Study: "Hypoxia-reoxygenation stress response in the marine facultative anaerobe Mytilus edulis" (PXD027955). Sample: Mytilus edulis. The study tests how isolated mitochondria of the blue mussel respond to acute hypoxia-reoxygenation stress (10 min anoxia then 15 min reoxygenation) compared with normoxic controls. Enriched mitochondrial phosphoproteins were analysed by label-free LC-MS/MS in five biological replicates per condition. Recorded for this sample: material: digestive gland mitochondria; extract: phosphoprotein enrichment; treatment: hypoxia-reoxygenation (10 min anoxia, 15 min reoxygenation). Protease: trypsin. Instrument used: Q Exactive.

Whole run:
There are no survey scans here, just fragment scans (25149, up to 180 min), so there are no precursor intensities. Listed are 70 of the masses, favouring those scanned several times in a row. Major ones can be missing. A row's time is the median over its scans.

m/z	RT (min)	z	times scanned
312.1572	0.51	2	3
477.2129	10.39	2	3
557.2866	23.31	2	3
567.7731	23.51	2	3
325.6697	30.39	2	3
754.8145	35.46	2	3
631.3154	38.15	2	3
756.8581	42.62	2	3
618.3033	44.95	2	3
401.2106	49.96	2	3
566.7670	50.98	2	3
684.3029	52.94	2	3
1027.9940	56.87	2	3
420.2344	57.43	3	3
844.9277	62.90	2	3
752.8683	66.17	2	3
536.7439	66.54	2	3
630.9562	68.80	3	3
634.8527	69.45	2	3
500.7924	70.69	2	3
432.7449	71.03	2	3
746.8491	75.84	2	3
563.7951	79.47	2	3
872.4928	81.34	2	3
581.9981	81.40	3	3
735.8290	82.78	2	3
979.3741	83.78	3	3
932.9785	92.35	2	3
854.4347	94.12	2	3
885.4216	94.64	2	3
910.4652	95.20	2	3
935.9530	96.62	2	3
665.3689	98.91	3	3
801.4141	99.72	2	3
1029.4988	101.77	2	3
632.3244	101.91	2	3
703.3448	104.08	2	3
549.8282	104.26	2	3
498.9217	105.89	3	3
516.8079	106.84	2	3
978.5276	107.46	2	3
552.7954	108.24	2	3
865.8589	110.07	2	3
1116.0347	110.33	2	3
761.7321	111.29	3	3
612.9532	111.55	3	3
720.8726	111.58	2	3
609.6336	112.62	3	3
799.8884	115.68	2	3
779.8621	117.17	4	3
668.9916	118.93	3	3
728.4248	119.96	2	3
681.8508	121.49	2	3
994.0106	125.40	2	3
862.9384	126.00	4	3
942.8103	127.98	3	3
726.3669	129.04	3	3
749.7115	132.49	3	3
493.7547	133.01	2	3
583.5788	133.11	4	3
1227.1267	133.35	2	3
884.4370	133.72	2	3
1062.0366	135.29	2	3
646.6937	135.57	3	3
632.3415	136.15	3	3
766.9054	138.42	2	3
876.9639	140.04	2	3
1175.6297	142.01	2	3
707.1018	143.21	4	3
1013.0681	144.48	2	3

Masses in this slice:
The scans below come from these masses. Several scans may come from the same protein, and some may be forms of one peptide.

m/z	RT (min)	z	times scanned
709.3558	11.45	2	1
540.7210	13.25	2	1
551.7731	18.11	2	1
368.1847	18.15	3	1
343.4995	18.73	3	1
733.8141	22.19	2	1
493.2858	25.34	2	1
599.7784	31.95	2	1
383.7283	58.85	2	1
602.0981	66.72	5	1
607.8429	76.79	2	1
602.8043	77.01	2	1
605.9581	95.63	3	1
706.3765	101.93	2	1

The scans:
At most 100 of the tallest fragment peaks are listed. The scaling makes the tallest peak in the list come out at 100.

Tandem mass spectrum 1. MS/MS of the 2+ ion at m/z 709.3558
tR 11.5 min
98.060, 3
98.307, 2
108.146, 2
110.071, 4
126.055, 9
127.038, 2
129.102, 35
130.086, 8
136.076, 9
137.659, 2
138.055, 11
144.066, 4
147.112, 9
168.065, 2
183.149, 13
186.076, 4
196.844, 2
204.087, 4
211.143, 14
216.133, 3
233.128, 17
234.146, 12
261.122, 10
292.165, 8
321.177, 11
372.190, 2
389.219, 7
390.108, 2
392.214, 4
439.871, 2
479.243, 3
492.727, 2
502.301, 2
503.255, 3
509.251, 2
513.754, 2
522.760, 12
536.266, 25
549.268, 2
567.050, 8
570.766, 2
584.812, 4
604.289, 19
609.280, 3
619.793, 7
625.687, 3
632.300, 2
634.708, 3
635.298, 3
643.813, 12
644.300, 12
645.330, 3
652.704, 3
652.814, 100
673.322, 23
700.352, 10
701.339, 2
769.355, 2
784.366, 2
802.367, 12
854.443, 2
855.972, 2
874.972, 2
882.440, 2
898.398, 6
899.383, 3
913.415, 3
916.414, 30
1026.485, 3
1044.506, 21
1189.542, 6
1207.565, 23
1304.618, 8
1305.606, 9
Shortlist:
1) IPYKNEHGSASSK | very high
From: Failed axon connections homolog (MEDL_21447, A0A8S3RQK6)
Identified fragments: 652.814 -> y12++, 129.102 -> y1-H2O, 916.414 -> y9, 536.266 -> y6, 673.322 -> y7, 1207.565 -> y11, 1044.506 -> y10, 604.289 -> y11++, 233.128 -> internal PY-CO, 211.143 -> b2, 183.149 -> a2, 643.813 -> y12-H2O++, 644.300 -> y12-NH3++, 522.760 -> y10++, 234.146 -> y2, 802.367 -> y8, 321.177 -> y3, 700.352 -> precursor-H2O++, 261.122 -> internal PY, 136.076 -> Y immonium, 147.112 -> y1, 1304.618 -> y12, 130.086 -> y1-NH3, 292.165 -> internal YK, 389.219 -> internal PYK, 1189.542 -> y11-H2O, 898.398 -> y9-H2O, 110.071 -> H immonium, 392.214 -> y4, 1026.485 -> b9, 479.243 -> y5, 899.383 -> y9-NH3, 216.133 -> y2-H2O, 502.301 -> b4, 632.300 -> internal PYKNE, 784.366 -> y8-H2O, 882.440 -> b7, 513.754 -> b9++, 549.268 -> b10++

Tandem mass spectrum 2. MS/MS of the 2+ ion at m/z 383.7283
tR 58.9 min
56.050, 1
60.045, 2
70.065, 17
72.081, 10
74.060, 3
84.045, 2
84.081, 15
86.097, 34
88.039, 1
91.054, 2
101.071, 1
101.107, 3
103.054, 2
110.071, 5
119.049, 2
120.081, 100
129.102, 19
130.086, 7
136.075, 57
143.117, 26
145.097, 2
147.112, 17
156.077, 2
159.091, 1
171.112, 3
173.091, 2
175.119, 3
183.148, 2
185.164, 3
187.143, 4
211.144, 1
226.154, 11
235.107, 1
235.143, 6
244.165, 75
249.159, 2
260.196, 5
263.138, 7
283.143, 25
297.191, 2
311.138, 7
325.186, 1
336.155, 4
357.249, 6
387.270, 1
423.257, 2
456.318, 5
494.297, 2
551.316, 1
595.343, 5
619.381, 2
Shortlist:
1) GLTAYLK with an M+1 precursor | moderate
Identified fragments: 244.165 -> a3, 136.075 -> Y immonium, 86.097 -> L/I immonium, 143.117 -> a2, 129.102 -> y1-H2O, 147.112 -> y1, 84.081 -> K-NH3 immonium, 130.086 -> y1-NH3, 260.196 -> y2, 595.343 -> y5, 336.155 -> internal TAY, 101.107 -> K immonium, 74.060 -> T immonium, 171.112 -> b2, 494.297 -> y4, 173.091 -> internal TA, 423.257 -> y3, 145.097 -> internal TA-CO, 325.186 -> b4-H2O, 235.107 -> internal AY

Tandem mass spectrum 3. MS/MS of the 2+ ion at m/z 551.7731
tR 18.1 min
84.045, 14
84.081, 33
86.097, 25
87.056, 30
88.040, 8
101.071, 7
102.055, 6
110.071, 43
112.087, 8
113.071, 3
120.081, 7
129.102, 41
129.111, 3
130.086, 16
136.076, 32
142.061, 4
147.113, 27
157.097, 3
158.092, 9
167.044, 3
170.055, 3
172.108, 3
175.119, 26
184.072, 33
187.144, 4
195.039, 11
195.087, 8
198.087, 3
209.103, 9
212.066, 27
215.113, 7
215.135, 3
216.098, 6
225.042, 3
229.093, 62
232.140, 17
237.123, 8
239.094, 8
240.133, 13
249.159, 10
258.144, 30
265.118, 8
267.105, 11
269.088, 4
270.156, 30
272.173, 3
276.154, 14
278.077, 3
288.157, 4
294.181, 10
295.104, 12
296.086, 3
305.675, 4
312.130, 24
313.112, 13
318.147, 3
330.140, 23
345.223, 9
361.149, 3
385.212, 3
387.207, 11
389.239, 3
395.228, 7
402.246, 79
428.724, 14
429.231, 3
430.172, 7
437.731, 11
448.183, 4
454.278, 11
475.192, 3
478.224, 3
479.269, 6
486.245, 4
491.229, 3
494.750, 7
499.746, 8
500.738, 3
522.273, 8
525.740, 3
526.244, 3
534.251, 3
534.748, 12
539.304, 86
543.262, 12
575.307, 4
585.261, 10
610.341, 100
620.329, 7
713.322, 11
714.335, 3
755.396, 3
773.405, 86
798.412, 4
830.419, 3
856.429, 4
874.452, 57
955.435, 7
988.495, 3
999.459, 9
Shortlist:
1) NNTYAHGIGR | very high
From: Failed axon connections homolog (MEDL_21447, A0A8S3RQK6)
Identified fragments: 610.341 -> y6, 773.405 -> y7, 539.304 -> y5, 402.246 -> y4, 229.093 -> b2, 874.452 -> y8, 110.071 -> H immonium, 136.076 -> Y immonium, 87.056 -> a1, 270.156 -> y5++, 212.066 -> b2-NH3, 175.119 -> y1, 86.097 -> L/I immonium, 312.130 -> b3-H2O, 330.140 -> b3, 232.140 -> y2, 428.724 -> y8-H2O++, 313.112 -> b3-NH3, 543.262 -> precursor-NH3++, 437.731 -> y8++, 387.207 -> y7++, 345.223 -> y3, 209.103 -> internal AH, 158.092 -> y1-NH3, 237.123 -> internal TY-CO, 195.087 -> internal HG, 522.273 -> y5-NH3, 265.118 -> internal TY, 112.087 -> R-NH3 immonium, 215.113 -> y2-NH3, 494.750 -> y9++, 216.098 -> internal NT, 305.675 -> y6++, 475.192 -> b4-H2O, 988.495 -> y9, 198.087 -> internal NT-H2O

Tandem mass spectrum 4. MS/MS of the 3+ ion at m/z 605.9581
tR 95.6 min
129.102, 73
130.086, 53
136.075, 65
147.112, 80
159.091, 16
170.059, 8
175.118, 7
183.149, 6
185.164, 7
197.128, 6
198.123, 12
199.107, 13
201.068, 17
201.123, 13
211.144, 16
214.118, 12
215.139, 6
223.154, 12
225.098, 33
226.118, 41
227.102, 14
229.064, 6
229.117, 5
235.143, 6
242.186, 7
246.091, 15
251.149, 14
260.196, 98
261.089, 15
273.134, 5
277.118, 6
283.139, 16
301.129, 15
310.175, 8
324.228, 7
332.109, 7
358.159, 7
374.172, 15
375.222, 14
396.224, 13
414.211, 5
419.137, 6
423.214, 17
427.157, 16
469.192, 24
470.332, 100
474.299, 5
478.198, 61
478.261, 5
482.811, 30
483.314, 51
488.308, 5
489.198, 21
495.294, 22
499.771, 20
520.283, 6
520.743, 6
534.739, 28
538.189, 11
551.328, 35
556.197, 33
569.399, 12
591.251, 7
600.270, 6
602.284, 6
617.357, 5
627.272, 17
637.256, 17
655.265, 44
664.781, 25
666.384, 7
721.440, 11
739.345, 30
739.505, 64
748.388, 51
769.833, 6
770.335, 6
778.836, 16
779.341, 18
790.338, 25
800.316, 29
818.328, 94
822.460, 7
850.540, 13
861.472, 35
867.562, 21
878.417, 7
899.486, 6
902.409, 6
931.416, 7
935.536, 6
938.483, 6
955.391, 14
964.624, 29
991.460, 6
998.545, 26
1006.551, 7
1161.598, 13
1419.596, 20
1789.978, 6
Shortlist:
1) HSSDEVYHIMELDLK | very high
From: Failed axon connections homolog (MEDL_21447, A0A8S3RQK6)
Identified fragments: 260.196 -> y2, 818.328 -> b7, 147.112 -> y1, 129.102 -> y1-H2O, 136.075 -> Y immonium, 478.198 -> b8++, 130.086 -> y1-NH3, 748.388 -> y6, 655.265 -> b6, 861.472 -> y7, 225.098 -> b2, 556.197 -> b5, 800.316 -> b7-H2O, 534.739 -> b9++, 664.781 -> b11++, 790.338 -> a7, 469.192 -> b8-H2O++, 489.198 -> internal MELD, 499.771 -> y8++, 779.341 -> b13++ 13C, 637.256 -> b6-H2O, 627.272 -> a6, 778.836 -> b13++, 427.157 -> b4, 261.089 -> internal ME, 374.172 -> internal IME, 301.129 -> internal YH, 955.391 -> b8, 375.222 -> y3, 251.149 -> internal HI, 1161.598 -> y9, 201.123 -> internal EV-CO, 223.154 -> internal HI-CO, 538.189 -> b5-H2O, 358.159 -> internal ELD, 242.186 -> y2-H2O, 332.109 -> internal SDE, 591.251 -> b10-H2O++, 770.335 -> b13-H2O++ 13C, 419.137 -> internal SSDE, 769.833 -> b13-H2O++, 617.357 -> y5, 273.134 -> internal YH-CO, 488.308 -> y4, 414.211 -> internal YHI, 229.117 -> internal EV

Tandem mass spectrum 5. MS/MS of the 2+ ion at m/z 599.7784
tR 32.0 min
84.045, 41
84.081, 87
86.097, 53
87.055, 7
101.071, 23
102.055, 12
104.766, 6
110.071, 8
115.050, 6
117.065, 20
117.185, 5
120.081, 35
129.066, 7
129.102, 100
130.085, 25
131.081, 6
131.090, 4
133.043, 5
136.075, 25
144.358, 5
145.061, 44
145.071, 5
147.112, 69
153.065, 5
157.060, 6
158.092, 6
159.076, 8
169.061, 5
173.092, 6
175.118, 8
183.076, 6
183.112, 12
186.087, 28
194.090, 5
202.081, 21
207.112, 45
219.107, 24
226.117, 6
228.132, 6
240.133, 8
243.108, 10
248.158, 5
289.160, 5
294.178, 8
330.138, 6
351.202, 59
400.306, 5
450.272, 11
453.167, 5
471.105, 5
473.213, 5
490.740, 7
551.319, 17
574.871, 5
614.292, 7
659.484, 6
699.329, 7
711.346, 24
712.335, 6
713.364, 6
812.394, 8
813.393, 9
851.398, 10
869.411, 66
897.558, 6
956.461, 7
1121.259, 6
Shortlist:
1) SGGQGTC(cam)TVGFK | very high
From: Exocyst complex component 2 (MEDL_49799, A0A8S3U1K5)
Identified fragments: 129.102 -> y1-H2O, 84.081 -> K-NH3 immonium, 147.112 -> y1, 869.411 -> y8, 351.202 -> y3, 145.061 -> b2, 84.045 -> Q-NH3 immonium, 120.081 -> F immonium, 130.085 -> y1-NH3, 711.346 -> y6, 101.071 -> Q immonium, 202.081 -> b3, 117.065 -> a2, 551.319 -> y5, 450.272 -> y4, 243.108 -> internal GGQ, 851.398 -> y8-H2O, 812.394 -> y7, 294.178 -> y2, 330.138 -> b4, 133.043 -> C(cam) immonium, 131.090 -> y1-NH3 13C

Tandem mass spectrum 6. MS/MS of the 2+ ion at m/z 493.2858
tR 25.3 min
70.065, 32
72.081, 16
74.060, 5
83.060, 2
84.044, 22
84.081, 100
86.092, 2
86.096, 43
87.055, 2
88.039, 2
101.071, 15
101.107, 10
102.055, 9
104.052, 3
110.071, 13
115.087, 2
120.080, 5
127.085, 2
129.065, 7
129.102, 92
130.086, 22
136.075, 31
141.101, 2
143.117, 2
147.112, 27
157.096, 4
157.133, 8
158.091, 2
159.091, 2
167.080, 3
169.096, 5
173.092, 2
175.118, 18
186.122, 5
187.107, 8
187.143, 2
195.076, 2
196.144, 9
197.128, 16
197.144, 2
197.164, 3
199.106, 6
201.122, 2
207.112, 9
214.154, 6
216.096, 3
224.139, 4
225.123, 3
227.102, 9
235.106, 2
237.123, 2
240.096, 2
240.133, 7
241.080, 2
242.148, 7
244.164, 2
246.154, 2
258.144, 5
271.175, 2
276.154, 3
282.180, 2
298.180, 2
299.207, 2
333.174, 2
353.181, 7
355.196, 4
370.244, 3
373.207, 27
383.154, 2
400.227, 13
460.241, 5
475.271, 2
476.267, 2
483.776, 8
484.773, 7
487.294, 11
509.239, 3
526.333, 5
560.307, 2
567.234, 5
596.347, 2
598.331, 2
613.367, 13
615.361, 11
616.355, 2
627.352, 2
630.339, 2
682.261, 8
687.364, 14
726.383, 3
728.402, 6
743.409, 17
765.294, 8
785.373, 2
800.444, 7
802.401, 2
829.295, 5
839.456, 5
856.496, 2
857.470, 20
Shortlist:
1) KGLGGLSPEK | very high
From: Uncharacterized protein (MEDL_13136, A0A8S3QTW6)
Identified fragments: 84.081 -> K-NH3 immonium, 129.102 -> y1-H2O, 86.096 -> L/I immonium, 70.065 -> P immonium, 147.112 -> y1, 373.207 -> y3, 84.044 -> E-H2O immonium, 130.086 -> y1-NH3, 857.470 -> y9, 687.364 -> y7, 613.367 -> b7, 101.107 -> a1, 102.055 -> E immonium, 800.444 -> y8, 484.773 -> precursor-NH3++, 258.144 -> y2-H2O, 526.333 -> b6, 460.241 -> y4, 839.456 -> b9, 186.122 -> b2, 169.096 -> b2-NH3, 355.196 -> y3-H2O, 276.154 -> y2, 630.339 -> y6, 298.180 -> b7-H2O++, 299.207 -> b3, 282.180 -> b3-NH3

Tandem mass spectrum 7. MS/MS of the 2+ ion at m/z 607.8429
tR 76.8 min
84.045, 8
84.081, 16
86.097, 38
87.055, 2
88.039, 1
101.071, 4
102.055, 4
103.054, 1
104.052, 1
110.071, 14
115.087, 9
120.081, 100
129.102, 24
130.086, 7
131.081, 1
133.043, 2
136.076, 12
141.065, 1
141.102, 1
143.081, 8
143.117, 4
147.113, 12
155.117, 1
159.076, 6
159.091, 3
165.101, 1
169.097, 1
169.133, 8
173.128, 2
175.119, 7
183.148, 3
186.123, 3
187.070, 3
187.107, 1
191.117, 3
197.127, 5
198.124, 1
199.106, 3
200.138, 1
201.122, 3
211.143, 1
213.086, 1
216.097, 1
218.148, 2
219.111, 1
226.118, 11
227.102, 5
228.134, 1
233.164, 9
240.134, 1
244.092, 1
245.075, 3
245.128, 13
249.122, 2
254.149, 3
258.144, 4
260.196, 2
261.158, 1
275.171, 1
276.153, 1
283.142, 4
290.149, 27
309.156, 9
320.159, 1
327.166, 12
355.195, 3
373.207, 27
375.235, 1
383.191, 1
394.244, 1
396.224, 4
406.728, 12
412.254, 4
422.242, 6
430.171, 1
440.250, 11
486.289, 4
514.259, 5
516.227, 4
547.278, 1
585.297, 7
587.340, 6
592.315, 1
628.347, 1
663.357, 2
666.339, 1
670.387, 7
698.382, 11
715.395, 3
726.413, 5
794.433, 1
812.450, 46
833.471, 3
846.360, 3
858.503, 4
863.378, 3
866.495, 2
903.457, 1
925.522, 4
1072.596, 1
Shortlist:
1) AAFLPQTLPEK | very high
From: Exocyst complex component 2 (MEDL_49799, A0A8S3U1K5)
Identified fragments: 120.081 -> F immonium, 812.450 -> y7, 86.097 -> L/I immonium, 373.207 -> y3, 290.149 -> b3, 129.102 -> y1-H2O, 84.081 -> K-NH3 immonium, 327.166 -> internal PQT, 406.728 -> y7++, 147.113 -> y1, 226.118 -> internal PQ, 440.250 -> internal LPQT, 115.087 -> a2, 309.156 -> internal PQT-H2O, 233.164 -> internal FL-CO, 84.045 -> E-H2O immonium, 143.081 -> b2, 130.086 -> y1-NH3, 587.340 -> y5, 227.102 -> internal PE, 101.071 -> Q immonium, 486.289 -> y4, 925.522 -> y8, 102.055 -> E immonium, 258.144 -> y2-H2O, 199.106 -> internal PE-CO, 355.195 -> y3-H2O, 715.395 -> y6, 183.148 -> internal LP-CO, 191.117 -> internal AF-CO, 794.433 -> y7-H2O, 211.143 -> internal LP, 219.111 -> internal AF, 276.153 -> y2, 198.124 -> internal PQ-CO, 261.158 -> internal FL, 1072.596 -> y9, 628.347 -> b6
Probable co-eluting peptide: RLEDAIPVGED (2+, m/z 607.31): 514.259 -> b4, 516.227 -> y5, 585.297 -> b5, 698.382 -> b6

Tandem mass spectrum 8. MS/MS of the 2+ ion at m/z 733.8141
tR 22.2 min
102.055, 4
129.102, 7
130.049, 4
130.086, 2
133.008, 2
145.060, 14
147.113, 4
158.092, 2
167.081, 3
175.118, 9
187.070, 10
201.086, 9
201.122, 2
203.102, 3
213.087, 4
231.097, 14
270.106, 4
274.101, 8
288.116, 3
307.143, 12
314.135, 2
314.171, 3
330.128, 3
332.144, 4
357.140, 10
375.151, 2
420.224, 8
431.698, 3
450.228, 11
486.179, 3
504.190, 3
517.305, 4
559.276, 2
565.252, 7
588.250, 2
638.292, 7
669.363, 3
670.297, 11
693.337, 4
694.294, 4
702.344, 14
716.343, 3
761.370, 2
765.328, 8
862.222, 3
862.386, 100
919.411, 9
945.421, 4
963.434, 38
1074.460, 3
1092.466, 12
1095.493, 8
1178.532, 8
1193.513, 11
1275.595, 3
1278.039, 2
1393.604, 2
Shortlist:
1) SGETETPAEDTSSR | very high
From: Uncharacterized protein (MEDL_13136, A0A8S3QTW6)
Identified fragments: 862.386 -> y8, 963.434 -> y9, 145.060 -> b2, 231.097 -> internal ET, 1092.466 -> y10, 450.228 -> y4, 1193.513 -> y11, 187.070 -> internal GE, 357.140 -> b4-H2O, 175.118 -> y1, 201.086 -> internal AE, 765.328 -> y7, 274.101 -> b3, 565.252 -> y5, 694.294 -> y6, 102.055 -> E immonium, 213.087 -> internal ET-H2O, 332.144 -> internal TET, 270.106 -> internal GET-H2O, 945.421 -> y9-H2O, 1074.460 -> y10-H2O, 431.698 -> y8++, 203.102 -> internal ET-CO, 504.190 -> b5, 486.179 -> b5-H2O, 288.116 -> internal GET, 158.092 -> y1-NH3, 375.151 -> b4, 314.135 -> internal TET-H2O, 588.250 -> y11-H2O++

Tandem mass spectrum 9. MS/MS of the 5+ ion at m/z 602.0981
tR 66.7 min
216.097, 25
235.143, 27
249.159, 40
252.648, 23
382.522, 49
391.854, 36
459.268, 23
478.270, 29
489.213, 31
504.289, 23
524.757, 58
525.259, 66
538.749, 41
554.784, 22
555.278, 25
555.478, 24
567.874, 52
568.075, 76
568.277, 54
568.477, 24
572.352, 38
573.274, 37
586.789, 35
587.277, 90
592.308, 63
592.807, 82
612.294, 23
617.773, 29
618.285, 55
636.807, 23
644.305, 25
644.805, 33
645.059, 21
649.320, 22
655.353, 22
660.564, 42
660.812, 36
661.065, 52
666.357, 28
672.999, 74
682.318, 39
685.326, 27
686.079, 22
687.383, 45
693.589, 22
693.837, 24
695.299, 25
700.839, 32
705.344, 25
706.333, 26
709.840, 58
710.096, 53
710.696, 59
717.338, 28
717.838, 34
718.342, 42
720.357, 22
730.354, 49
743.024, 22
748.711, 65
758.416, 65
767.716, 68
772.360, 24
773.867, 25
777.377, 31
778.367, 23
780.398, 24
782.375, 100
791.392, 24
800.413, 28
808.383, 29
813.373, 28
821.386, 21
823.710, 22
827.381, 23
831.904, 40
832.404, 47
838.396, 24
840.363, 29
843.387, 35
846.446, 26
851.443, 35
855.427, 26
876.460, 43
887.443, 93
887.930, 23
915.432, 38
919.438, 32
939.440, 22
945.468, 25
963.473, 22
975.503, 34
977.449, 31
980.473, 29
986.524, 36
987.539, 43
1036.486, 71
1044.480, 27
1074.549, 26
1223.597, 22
Shortlist:
1) GIPVLGHSEGVC(cam)HVYIDKEANHDM(ox)ALK with an M+1 precursor | high
From: glutamate-5-semialdehyde dehydrogenase (MEDL_37735, A0A8S3SSL5)
Identified fragments: 782.375 -> y13++, 568.075 -> y25^5 13C, 568.277 -> y25^5 13C2, 567.874 -> y25^5, 730.354 -> y6, 832.404 -> y14++ 13C, 831.904 -> y14++, 915.432 -> y8, 586.789 -> y10++, 644.805 -> y11++ 13C, 700.839 -> y12++, 980.473 -> y9-CH4SO, 478.270 -> y4, 666.357 -> y6-CH4SO, 1044.480 -> y9, 644.305 -> y11++, 773.867 -> y13-NH3++, 568.477 -> y25^5 13C3, 780.398 -> y7-CH4SO, 827.381 -> y7-NH3, 1223.597 -> y11-CH4SO, 823.710 -> y21+++

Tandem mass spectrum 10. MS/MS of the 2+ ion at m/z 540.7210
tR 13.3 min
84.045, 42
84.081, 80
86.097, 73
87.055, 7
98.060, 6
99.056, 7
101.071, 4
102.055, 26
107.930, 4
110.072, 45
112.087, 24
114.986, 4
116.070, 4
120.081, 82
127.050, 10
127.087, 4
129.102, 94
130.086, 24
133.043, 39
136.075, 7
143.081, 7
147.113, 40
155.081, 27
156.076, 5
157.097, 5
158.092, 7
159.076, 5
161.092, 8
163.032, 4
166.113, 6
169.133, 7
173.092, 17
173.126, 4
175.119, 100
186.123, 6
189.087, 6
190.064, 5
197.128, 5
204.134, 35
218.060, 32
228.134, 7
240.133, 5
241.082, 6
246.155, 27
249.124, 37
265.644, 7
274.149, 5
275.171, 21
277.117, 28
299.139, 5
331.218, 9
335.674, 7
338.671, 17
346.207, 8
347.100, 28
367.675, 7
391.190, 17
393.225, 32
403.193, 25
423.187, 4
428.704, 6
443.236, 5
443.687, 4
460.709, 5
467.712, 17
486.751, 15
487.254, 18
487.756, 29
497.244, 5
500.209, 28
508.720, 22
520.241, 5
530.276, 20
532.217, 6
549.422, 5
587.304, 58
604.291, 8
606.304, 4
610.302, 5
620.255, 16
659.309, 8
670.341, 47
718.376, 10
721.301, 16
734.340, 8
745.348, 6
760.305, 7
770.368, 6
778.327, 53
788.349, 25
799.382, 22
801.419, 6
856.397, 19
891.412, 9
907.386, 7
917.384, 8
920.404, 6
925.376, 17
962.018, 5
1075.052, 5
Shortlist:
1) C(cam)GEM(ox)GHFAR | very high
From: Uncharacterized protein (MEDL_36151, A0A8S3SPZ7)
Identified fragments: 175.119 -> y1, 120.081 -> F immonium, 587.304 -> y5, 670.341 -> y6-CH4SO, 110.072 -> H immonium, 84.045 -> E-H2O immonium, 133.043 -> a1, 218.060 -> b2, 393.225 -> y3, 347.100 -> b3, 246.155 -> y2, 102.055 -> E immonium, 112.087 -> R-NH3 immonium, 508.720 -> precursor-CH4SO++, 799.382 -> y7-CH4SO, 530.276 -> y4, 734.340 -> y6, 367.675 -> y6++, 158.092 -> y1-NH3, 335.674 -> y6-CH4SO++, 265.644 -> y4++, 920.404 -> y8, 428.704 -> y8-CH4SO++, 190.064 -> a2, 460.709 -> y8++, 423.187 -> y7-H2O++

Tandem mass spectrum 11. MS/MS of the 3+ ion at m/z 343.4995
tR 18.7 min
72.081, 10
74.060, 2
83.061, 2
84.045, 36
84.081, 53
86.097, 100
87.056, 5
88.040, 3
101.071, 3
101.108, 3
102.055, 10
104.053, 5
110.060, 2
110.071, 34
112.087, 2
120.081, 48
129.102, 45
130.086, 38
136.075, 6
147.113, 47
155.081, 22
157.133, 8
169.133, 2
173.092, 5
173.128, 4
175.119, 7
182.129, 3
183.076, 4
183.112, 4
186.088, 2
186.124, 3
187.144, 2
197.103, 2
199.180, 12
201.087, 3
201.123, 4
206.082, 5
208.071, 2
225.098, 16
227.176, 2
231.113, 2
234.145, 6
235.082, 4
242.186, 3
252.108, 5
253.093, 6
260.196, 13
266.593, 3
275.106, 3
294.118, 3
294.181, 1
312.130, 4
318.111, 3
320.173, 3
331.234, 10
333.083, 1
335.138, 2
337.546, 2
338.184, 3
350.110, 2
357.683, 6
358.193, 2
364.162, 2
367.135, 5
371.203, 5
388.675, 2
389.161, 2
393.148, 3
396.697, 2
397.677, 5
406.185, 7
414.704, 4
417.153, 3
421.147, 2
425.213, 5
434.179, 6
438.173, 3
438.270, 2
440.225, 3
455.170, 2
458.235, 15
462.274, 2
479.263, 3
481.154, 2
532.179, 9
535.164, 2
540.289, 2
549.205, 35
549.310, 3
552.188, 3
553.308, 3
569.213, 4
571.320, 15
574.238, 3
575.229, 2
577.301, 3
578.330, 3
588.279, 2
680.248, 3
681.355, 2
Shortlist:
1) EANHDMALK | very high
From: glutamate-5-semialdehyde dehydrogenase (MEDL_37735, A0A8S3SSL5)
Identified fragments: 86.097 -> L/I immonium, 84.081 -> K-NH3 immonium, 147.113 -> y1, 129.102 -> y1-H2O, 130.086 -> y1-NH3, 84.045 -> E-H2O immonium, 549.205 -> b5-H2O, 110.071 -> H immonium, 225.098 -> internal HD-CO, 260.196 -> y2, 102.055 -> a1, 331.234 -> y3, 253.093 -> internal HD, 357.683 -> y6++, 434.179 -> b4-H2O, 252.108 -> internal NH, 104.053 -> M immonium, 173.092 -> a2, 367.135 -> internal NHD, 87.056 -> N immonium, 183.076 -> b2-H2O, 414.704 -> y7++, 318.111 -> internal DMA, 577.301 -> y5, 88.040 -> D immonium, 275.106 -> b5-H2O++, 680.248 -> b6-H2O, 242.186 -> y2-H2O, 101.108 -> K immonium, 438.173 -> internal ANHD, 201.087 -> b2, 74.060 -> y1++, 462.274 -> y4, 455.170 -> internal HDMA, 186.088 -> internal AN

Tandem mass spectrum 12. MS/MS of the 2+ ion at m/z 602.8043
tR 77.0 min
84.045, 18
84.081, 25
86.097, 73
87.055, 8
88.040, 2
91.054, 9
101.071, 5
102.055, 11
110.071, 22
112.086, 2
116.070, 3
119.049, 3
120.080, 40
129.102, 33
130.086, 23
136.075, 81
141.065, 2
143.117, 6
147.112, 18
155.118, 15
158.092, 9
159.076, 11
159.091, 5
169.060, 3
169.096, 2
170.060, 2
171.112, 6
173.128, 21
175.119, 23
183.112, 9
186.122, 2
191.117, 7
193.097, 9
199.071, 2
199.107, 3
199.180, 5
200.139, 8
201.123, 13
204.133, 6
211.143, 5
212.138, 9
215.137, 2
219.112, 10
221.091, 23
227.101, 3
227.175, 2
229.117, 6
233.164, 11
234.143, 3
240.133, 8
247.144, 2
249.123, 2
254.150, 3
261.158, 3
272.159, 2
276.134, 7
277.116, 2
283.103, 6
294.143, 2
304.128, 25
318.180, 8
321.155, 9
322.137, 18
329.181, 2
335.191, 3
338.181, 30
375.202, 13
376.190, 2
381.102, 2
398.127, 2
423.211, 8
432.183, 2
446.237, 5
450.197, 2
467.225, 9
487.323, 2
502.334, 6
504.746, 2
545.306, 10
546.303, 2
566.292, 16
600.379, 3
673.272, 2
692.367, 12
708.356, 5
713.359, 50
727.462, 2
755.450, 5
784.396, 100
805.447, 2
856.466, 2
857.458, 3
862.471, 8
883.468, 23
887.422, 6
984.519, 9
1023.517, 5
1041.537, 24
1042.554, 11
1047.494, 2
Shortlist:
1) YGTVAFVEYR | very high
From: NRCAM (MEDL_67310, A0A8S3VFB3)
Identified fragments: 784.396 -> y6, 136.075 -> Y immonium, 713.359 -> y5, 120.080 -> F immonium, 338.181 -> y2, 304.128 -> b3-H2O, 1041.537 -> y9, 883.468 -> y7, 175.119 -> y1, 221.091 -> b2, 173.128 -> internal TV-CO, 322.137 -> b3, 84.045 -> E-H2O immonium, 566.292 -> y4, 201.123 -> internal TV, 102.055 -> E immonium, 159.076 -> internal GT, 219.112 -> internal AF, 984.519 -> y8, 193.097 -> a2, 158.092 -> y1-NH3, 321.155 -> y2-NH3, 467.225 -> y3, 183.112 -> internal TV-H2O, 318.180 -> internal VAF, 191.117 -> internal AF-CO, 143.117 -> internal VA-CO, 229.117 -> internal VE, 171.112 -> internal VA, 1023.517 -> y9-H2O, 254.150 -> internal TVA-H2O, 294.143 -> a3, 112.086 -> R-NH3 immonium, 450.197 -> y3-NH3, 247.144 -> internal FV, 272.159 -> internal TVA, 329.181 -> internal GTVA, 141.065 -> internal GT-H2O

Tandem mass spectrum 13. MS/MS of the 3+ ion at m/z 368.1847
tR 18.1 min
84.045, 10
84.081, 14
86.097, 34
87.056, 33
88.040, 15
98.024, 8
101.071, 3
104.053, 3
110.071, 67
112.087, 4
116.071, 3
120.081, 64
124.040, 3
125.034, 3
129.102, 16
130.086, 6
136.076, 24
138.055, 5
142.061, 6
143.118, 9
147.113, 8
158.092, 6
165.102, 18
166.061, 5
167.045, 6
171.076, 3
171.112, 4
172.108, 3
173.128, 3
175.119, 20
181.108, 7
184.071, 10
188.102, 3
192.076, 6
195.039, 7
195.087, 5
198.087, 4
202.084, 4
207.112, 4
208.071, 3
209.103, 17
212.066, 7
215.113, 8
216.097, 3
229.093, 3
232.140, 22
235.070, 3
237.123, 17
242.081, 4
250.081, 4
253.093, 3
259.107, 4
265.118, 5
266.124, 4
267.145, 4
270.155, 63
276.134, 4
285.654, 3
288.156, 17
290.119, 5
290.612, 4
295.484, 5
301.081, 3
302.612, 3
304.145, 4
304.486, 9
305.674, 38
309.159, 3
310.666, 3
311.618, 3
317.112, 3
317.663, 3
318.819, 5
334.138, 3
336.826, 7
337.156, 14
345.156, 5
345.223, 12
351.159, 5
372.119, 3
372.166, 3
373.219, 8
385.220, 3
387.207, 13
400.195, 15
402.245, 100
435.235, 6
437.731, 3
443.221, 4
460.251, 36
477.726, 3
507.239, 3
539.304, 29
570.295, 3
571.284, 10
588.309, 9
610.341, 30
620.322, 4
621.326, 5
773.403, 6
The same neutral mass as scan 3, at another charge and at about the same time. Shared peaks include scan 3's y4, y5, y5++, y6, y6++, y7, y7++ and y8++.
Shortlist:
1) NNTYAHGIGR | very high
From: Failed axon connections homolog (MEDL_21447, A0A8S3RQK6)
Identified fragments: 402.245 -> y4, 110.071 -> H immonium, 270.155 -> y5++, 305.674 -> y6++, 86.097 -> L/I immonium, 87.056 -> a1, 610.341 -> y6, 539.304 -> y5, 136.076 -> Y immonium, 232.140 -> y2, 175.119 -> y1, 237.123 -> internal TY-CO, 209.103 -> internal AH, 387.207 -> y7++, 345.223 -> y3, 143.118 -> internal GI-CO, 215.113 -> y2-NH3, 181.108 -> internal AH-CO, 212.066 -> b2-NH3, 158.092 -> y1-NH3, 773.403 -> y7, 265.118 -> internal TY, 195.087 -> internal HG, 112.087 -> R-NH3 immonium, 171.112 -> internal GI, 198.087 -> internal NT-H2O, 266.124 -> internal AHG, 229.093 -> b2, 437.731 -> y8++, 188.102 -> internal NT-CO, 385.220 -> y4-NH3, 216.097 -> internal NT, 372.166 -> internal YAH

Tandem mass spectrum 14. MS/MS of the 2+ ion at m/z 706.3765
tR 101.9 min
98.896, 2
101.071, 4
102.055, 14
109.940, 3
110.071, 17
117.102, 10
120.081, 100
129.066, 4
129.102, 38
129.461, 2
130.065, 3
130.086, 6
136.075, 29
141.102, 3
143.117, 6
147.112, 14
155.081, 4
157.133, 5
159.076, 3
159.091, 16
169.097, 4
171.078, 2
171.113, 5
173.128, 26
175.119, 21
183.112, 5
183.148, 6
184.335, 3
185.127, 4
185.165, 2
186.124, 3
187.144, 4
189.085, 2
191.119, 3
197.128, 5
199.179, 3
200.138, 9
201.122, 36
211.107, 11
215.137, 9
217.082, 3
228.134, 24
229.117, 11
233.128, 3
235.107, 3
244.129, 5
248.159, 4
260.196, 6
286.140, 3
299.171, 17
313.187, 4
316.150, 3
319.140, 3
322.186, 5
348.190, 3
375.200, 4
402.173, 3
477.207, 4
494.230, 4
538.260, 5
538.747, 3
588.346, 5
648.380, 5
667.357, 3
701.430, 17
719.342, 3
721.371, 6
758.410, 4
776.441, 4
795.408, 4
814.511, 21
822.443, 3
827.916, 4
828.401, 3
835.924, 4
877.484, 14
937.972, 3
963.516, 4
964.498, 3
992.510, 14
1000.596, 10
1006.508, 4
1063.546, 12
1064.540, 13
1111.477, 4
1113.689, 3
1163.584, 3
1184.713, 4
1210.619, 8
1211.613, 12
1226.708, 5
Shortlist:
1) SLFADTQVQVFR with an M+1 precursor | very high
From: Exocyst complex component 2 (MEDL_49799, A0A8S3U1K5)
Identified fragments: 120.081 -> F immonium, 201.122 -> b2, 173.128 -> a2, 175.119 -> y1, 992.510 -> y8, 877.484 -> y7, 1064.540 -> y9 13C, 1211.613 -> y10 13C, 1063.546 -> y9, 1210.619 -> y10, 648.380 -> y5, 322.186 -> y2, 183.112 -> b2-H2O, 101.071 -> Q immonium, 375.200 -> internal QVF, 776.441 -> y6, 348.190 -> b3

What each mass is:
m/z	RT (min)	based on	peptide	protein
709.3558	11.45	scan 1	IPYKNEHGSASSK	Failed axon connections homolog (A0A8S3RQK6)
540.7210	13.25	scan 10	C(cam)GEM(ox)GHFAR	Uncharacterized protein (A0A8S3SPZ7)
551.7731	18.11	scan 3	NNTYAHGIGR	Failed axon connections homolog (A0A8S3RQK6)
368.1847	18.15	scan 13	NNTYAHGIGR	Failed axon connections homolog (A0A8S3RQK6)
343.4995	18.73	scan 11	EANHDMALK	glutamate-5-semialdehyde dehydrogenase (A0A8S3SSL5)
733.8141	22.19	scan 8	SGETETPAEDTSSR	Uncharacterized protein (A0A8S3QTW6)
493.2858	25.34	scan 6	KGLGGLSPEK	Uncharacterized protein (A0A8S3QTW6)
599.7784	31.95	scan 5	SGGQGTC(cam)TVGFK	Exocyst complex component 2 (A0A8S3U1K5)
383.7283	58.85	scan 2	GLTAYLK with an M+1 precursor (uncertain)	-
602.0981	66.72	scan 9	GIPVLGHSEGVC(cam)HVYIDKEANHDM(ox)ALK with an M+1 precursor	glutamate-5-semialdehyde dehydrogenase (A0A8S3SSL5)
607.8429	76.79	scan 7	AAFLPQTLPEK	Exocyst complex component 2 (A0A8S3U1K5)
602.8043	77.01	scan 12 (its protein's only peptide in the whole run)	YGTVAFVEYR	NRCAM (A0A8S3VFB3) (rests on one peptide)
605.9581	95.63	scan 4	HSSDEVYHIMELDLK	Failed axon connections homolog (A0A8S3RQK6)
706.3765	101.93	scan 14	SLFADTQVQVFR with an M+1 precursor	Exocyst complex component 2 (A0A8S3U1K5)

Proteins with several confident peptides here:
- Scans 1, 3, 4 and 13: 3 peptides of Failed axon connections homolog (MEDL_21447, A0A8S3RQK6). These scans cover residues 74-86 and 177-201 of its 280 residues.
- Scans 5, 7 and 14: 3 peptides of Exocyst complex component 2 (MEDL_49799, A0A8S3U1K5). These scans cover residues 78-89, 308-319 and 505-515 of its 919 residues.
- Scans 6 and 8: 2 peptides of Uncharacterized protein (MEDL_13136, A0A8S3QTW6). These scans cover residues 78-91 and 631-640 of its 800 residues.
- Scans 9 and 11: 2 peptides of glutamate-5-semialdehyde dehydrogenase (MEDL_37735, A0A8S3SSL5). These scans cover residues 310-336 of its 534 residues.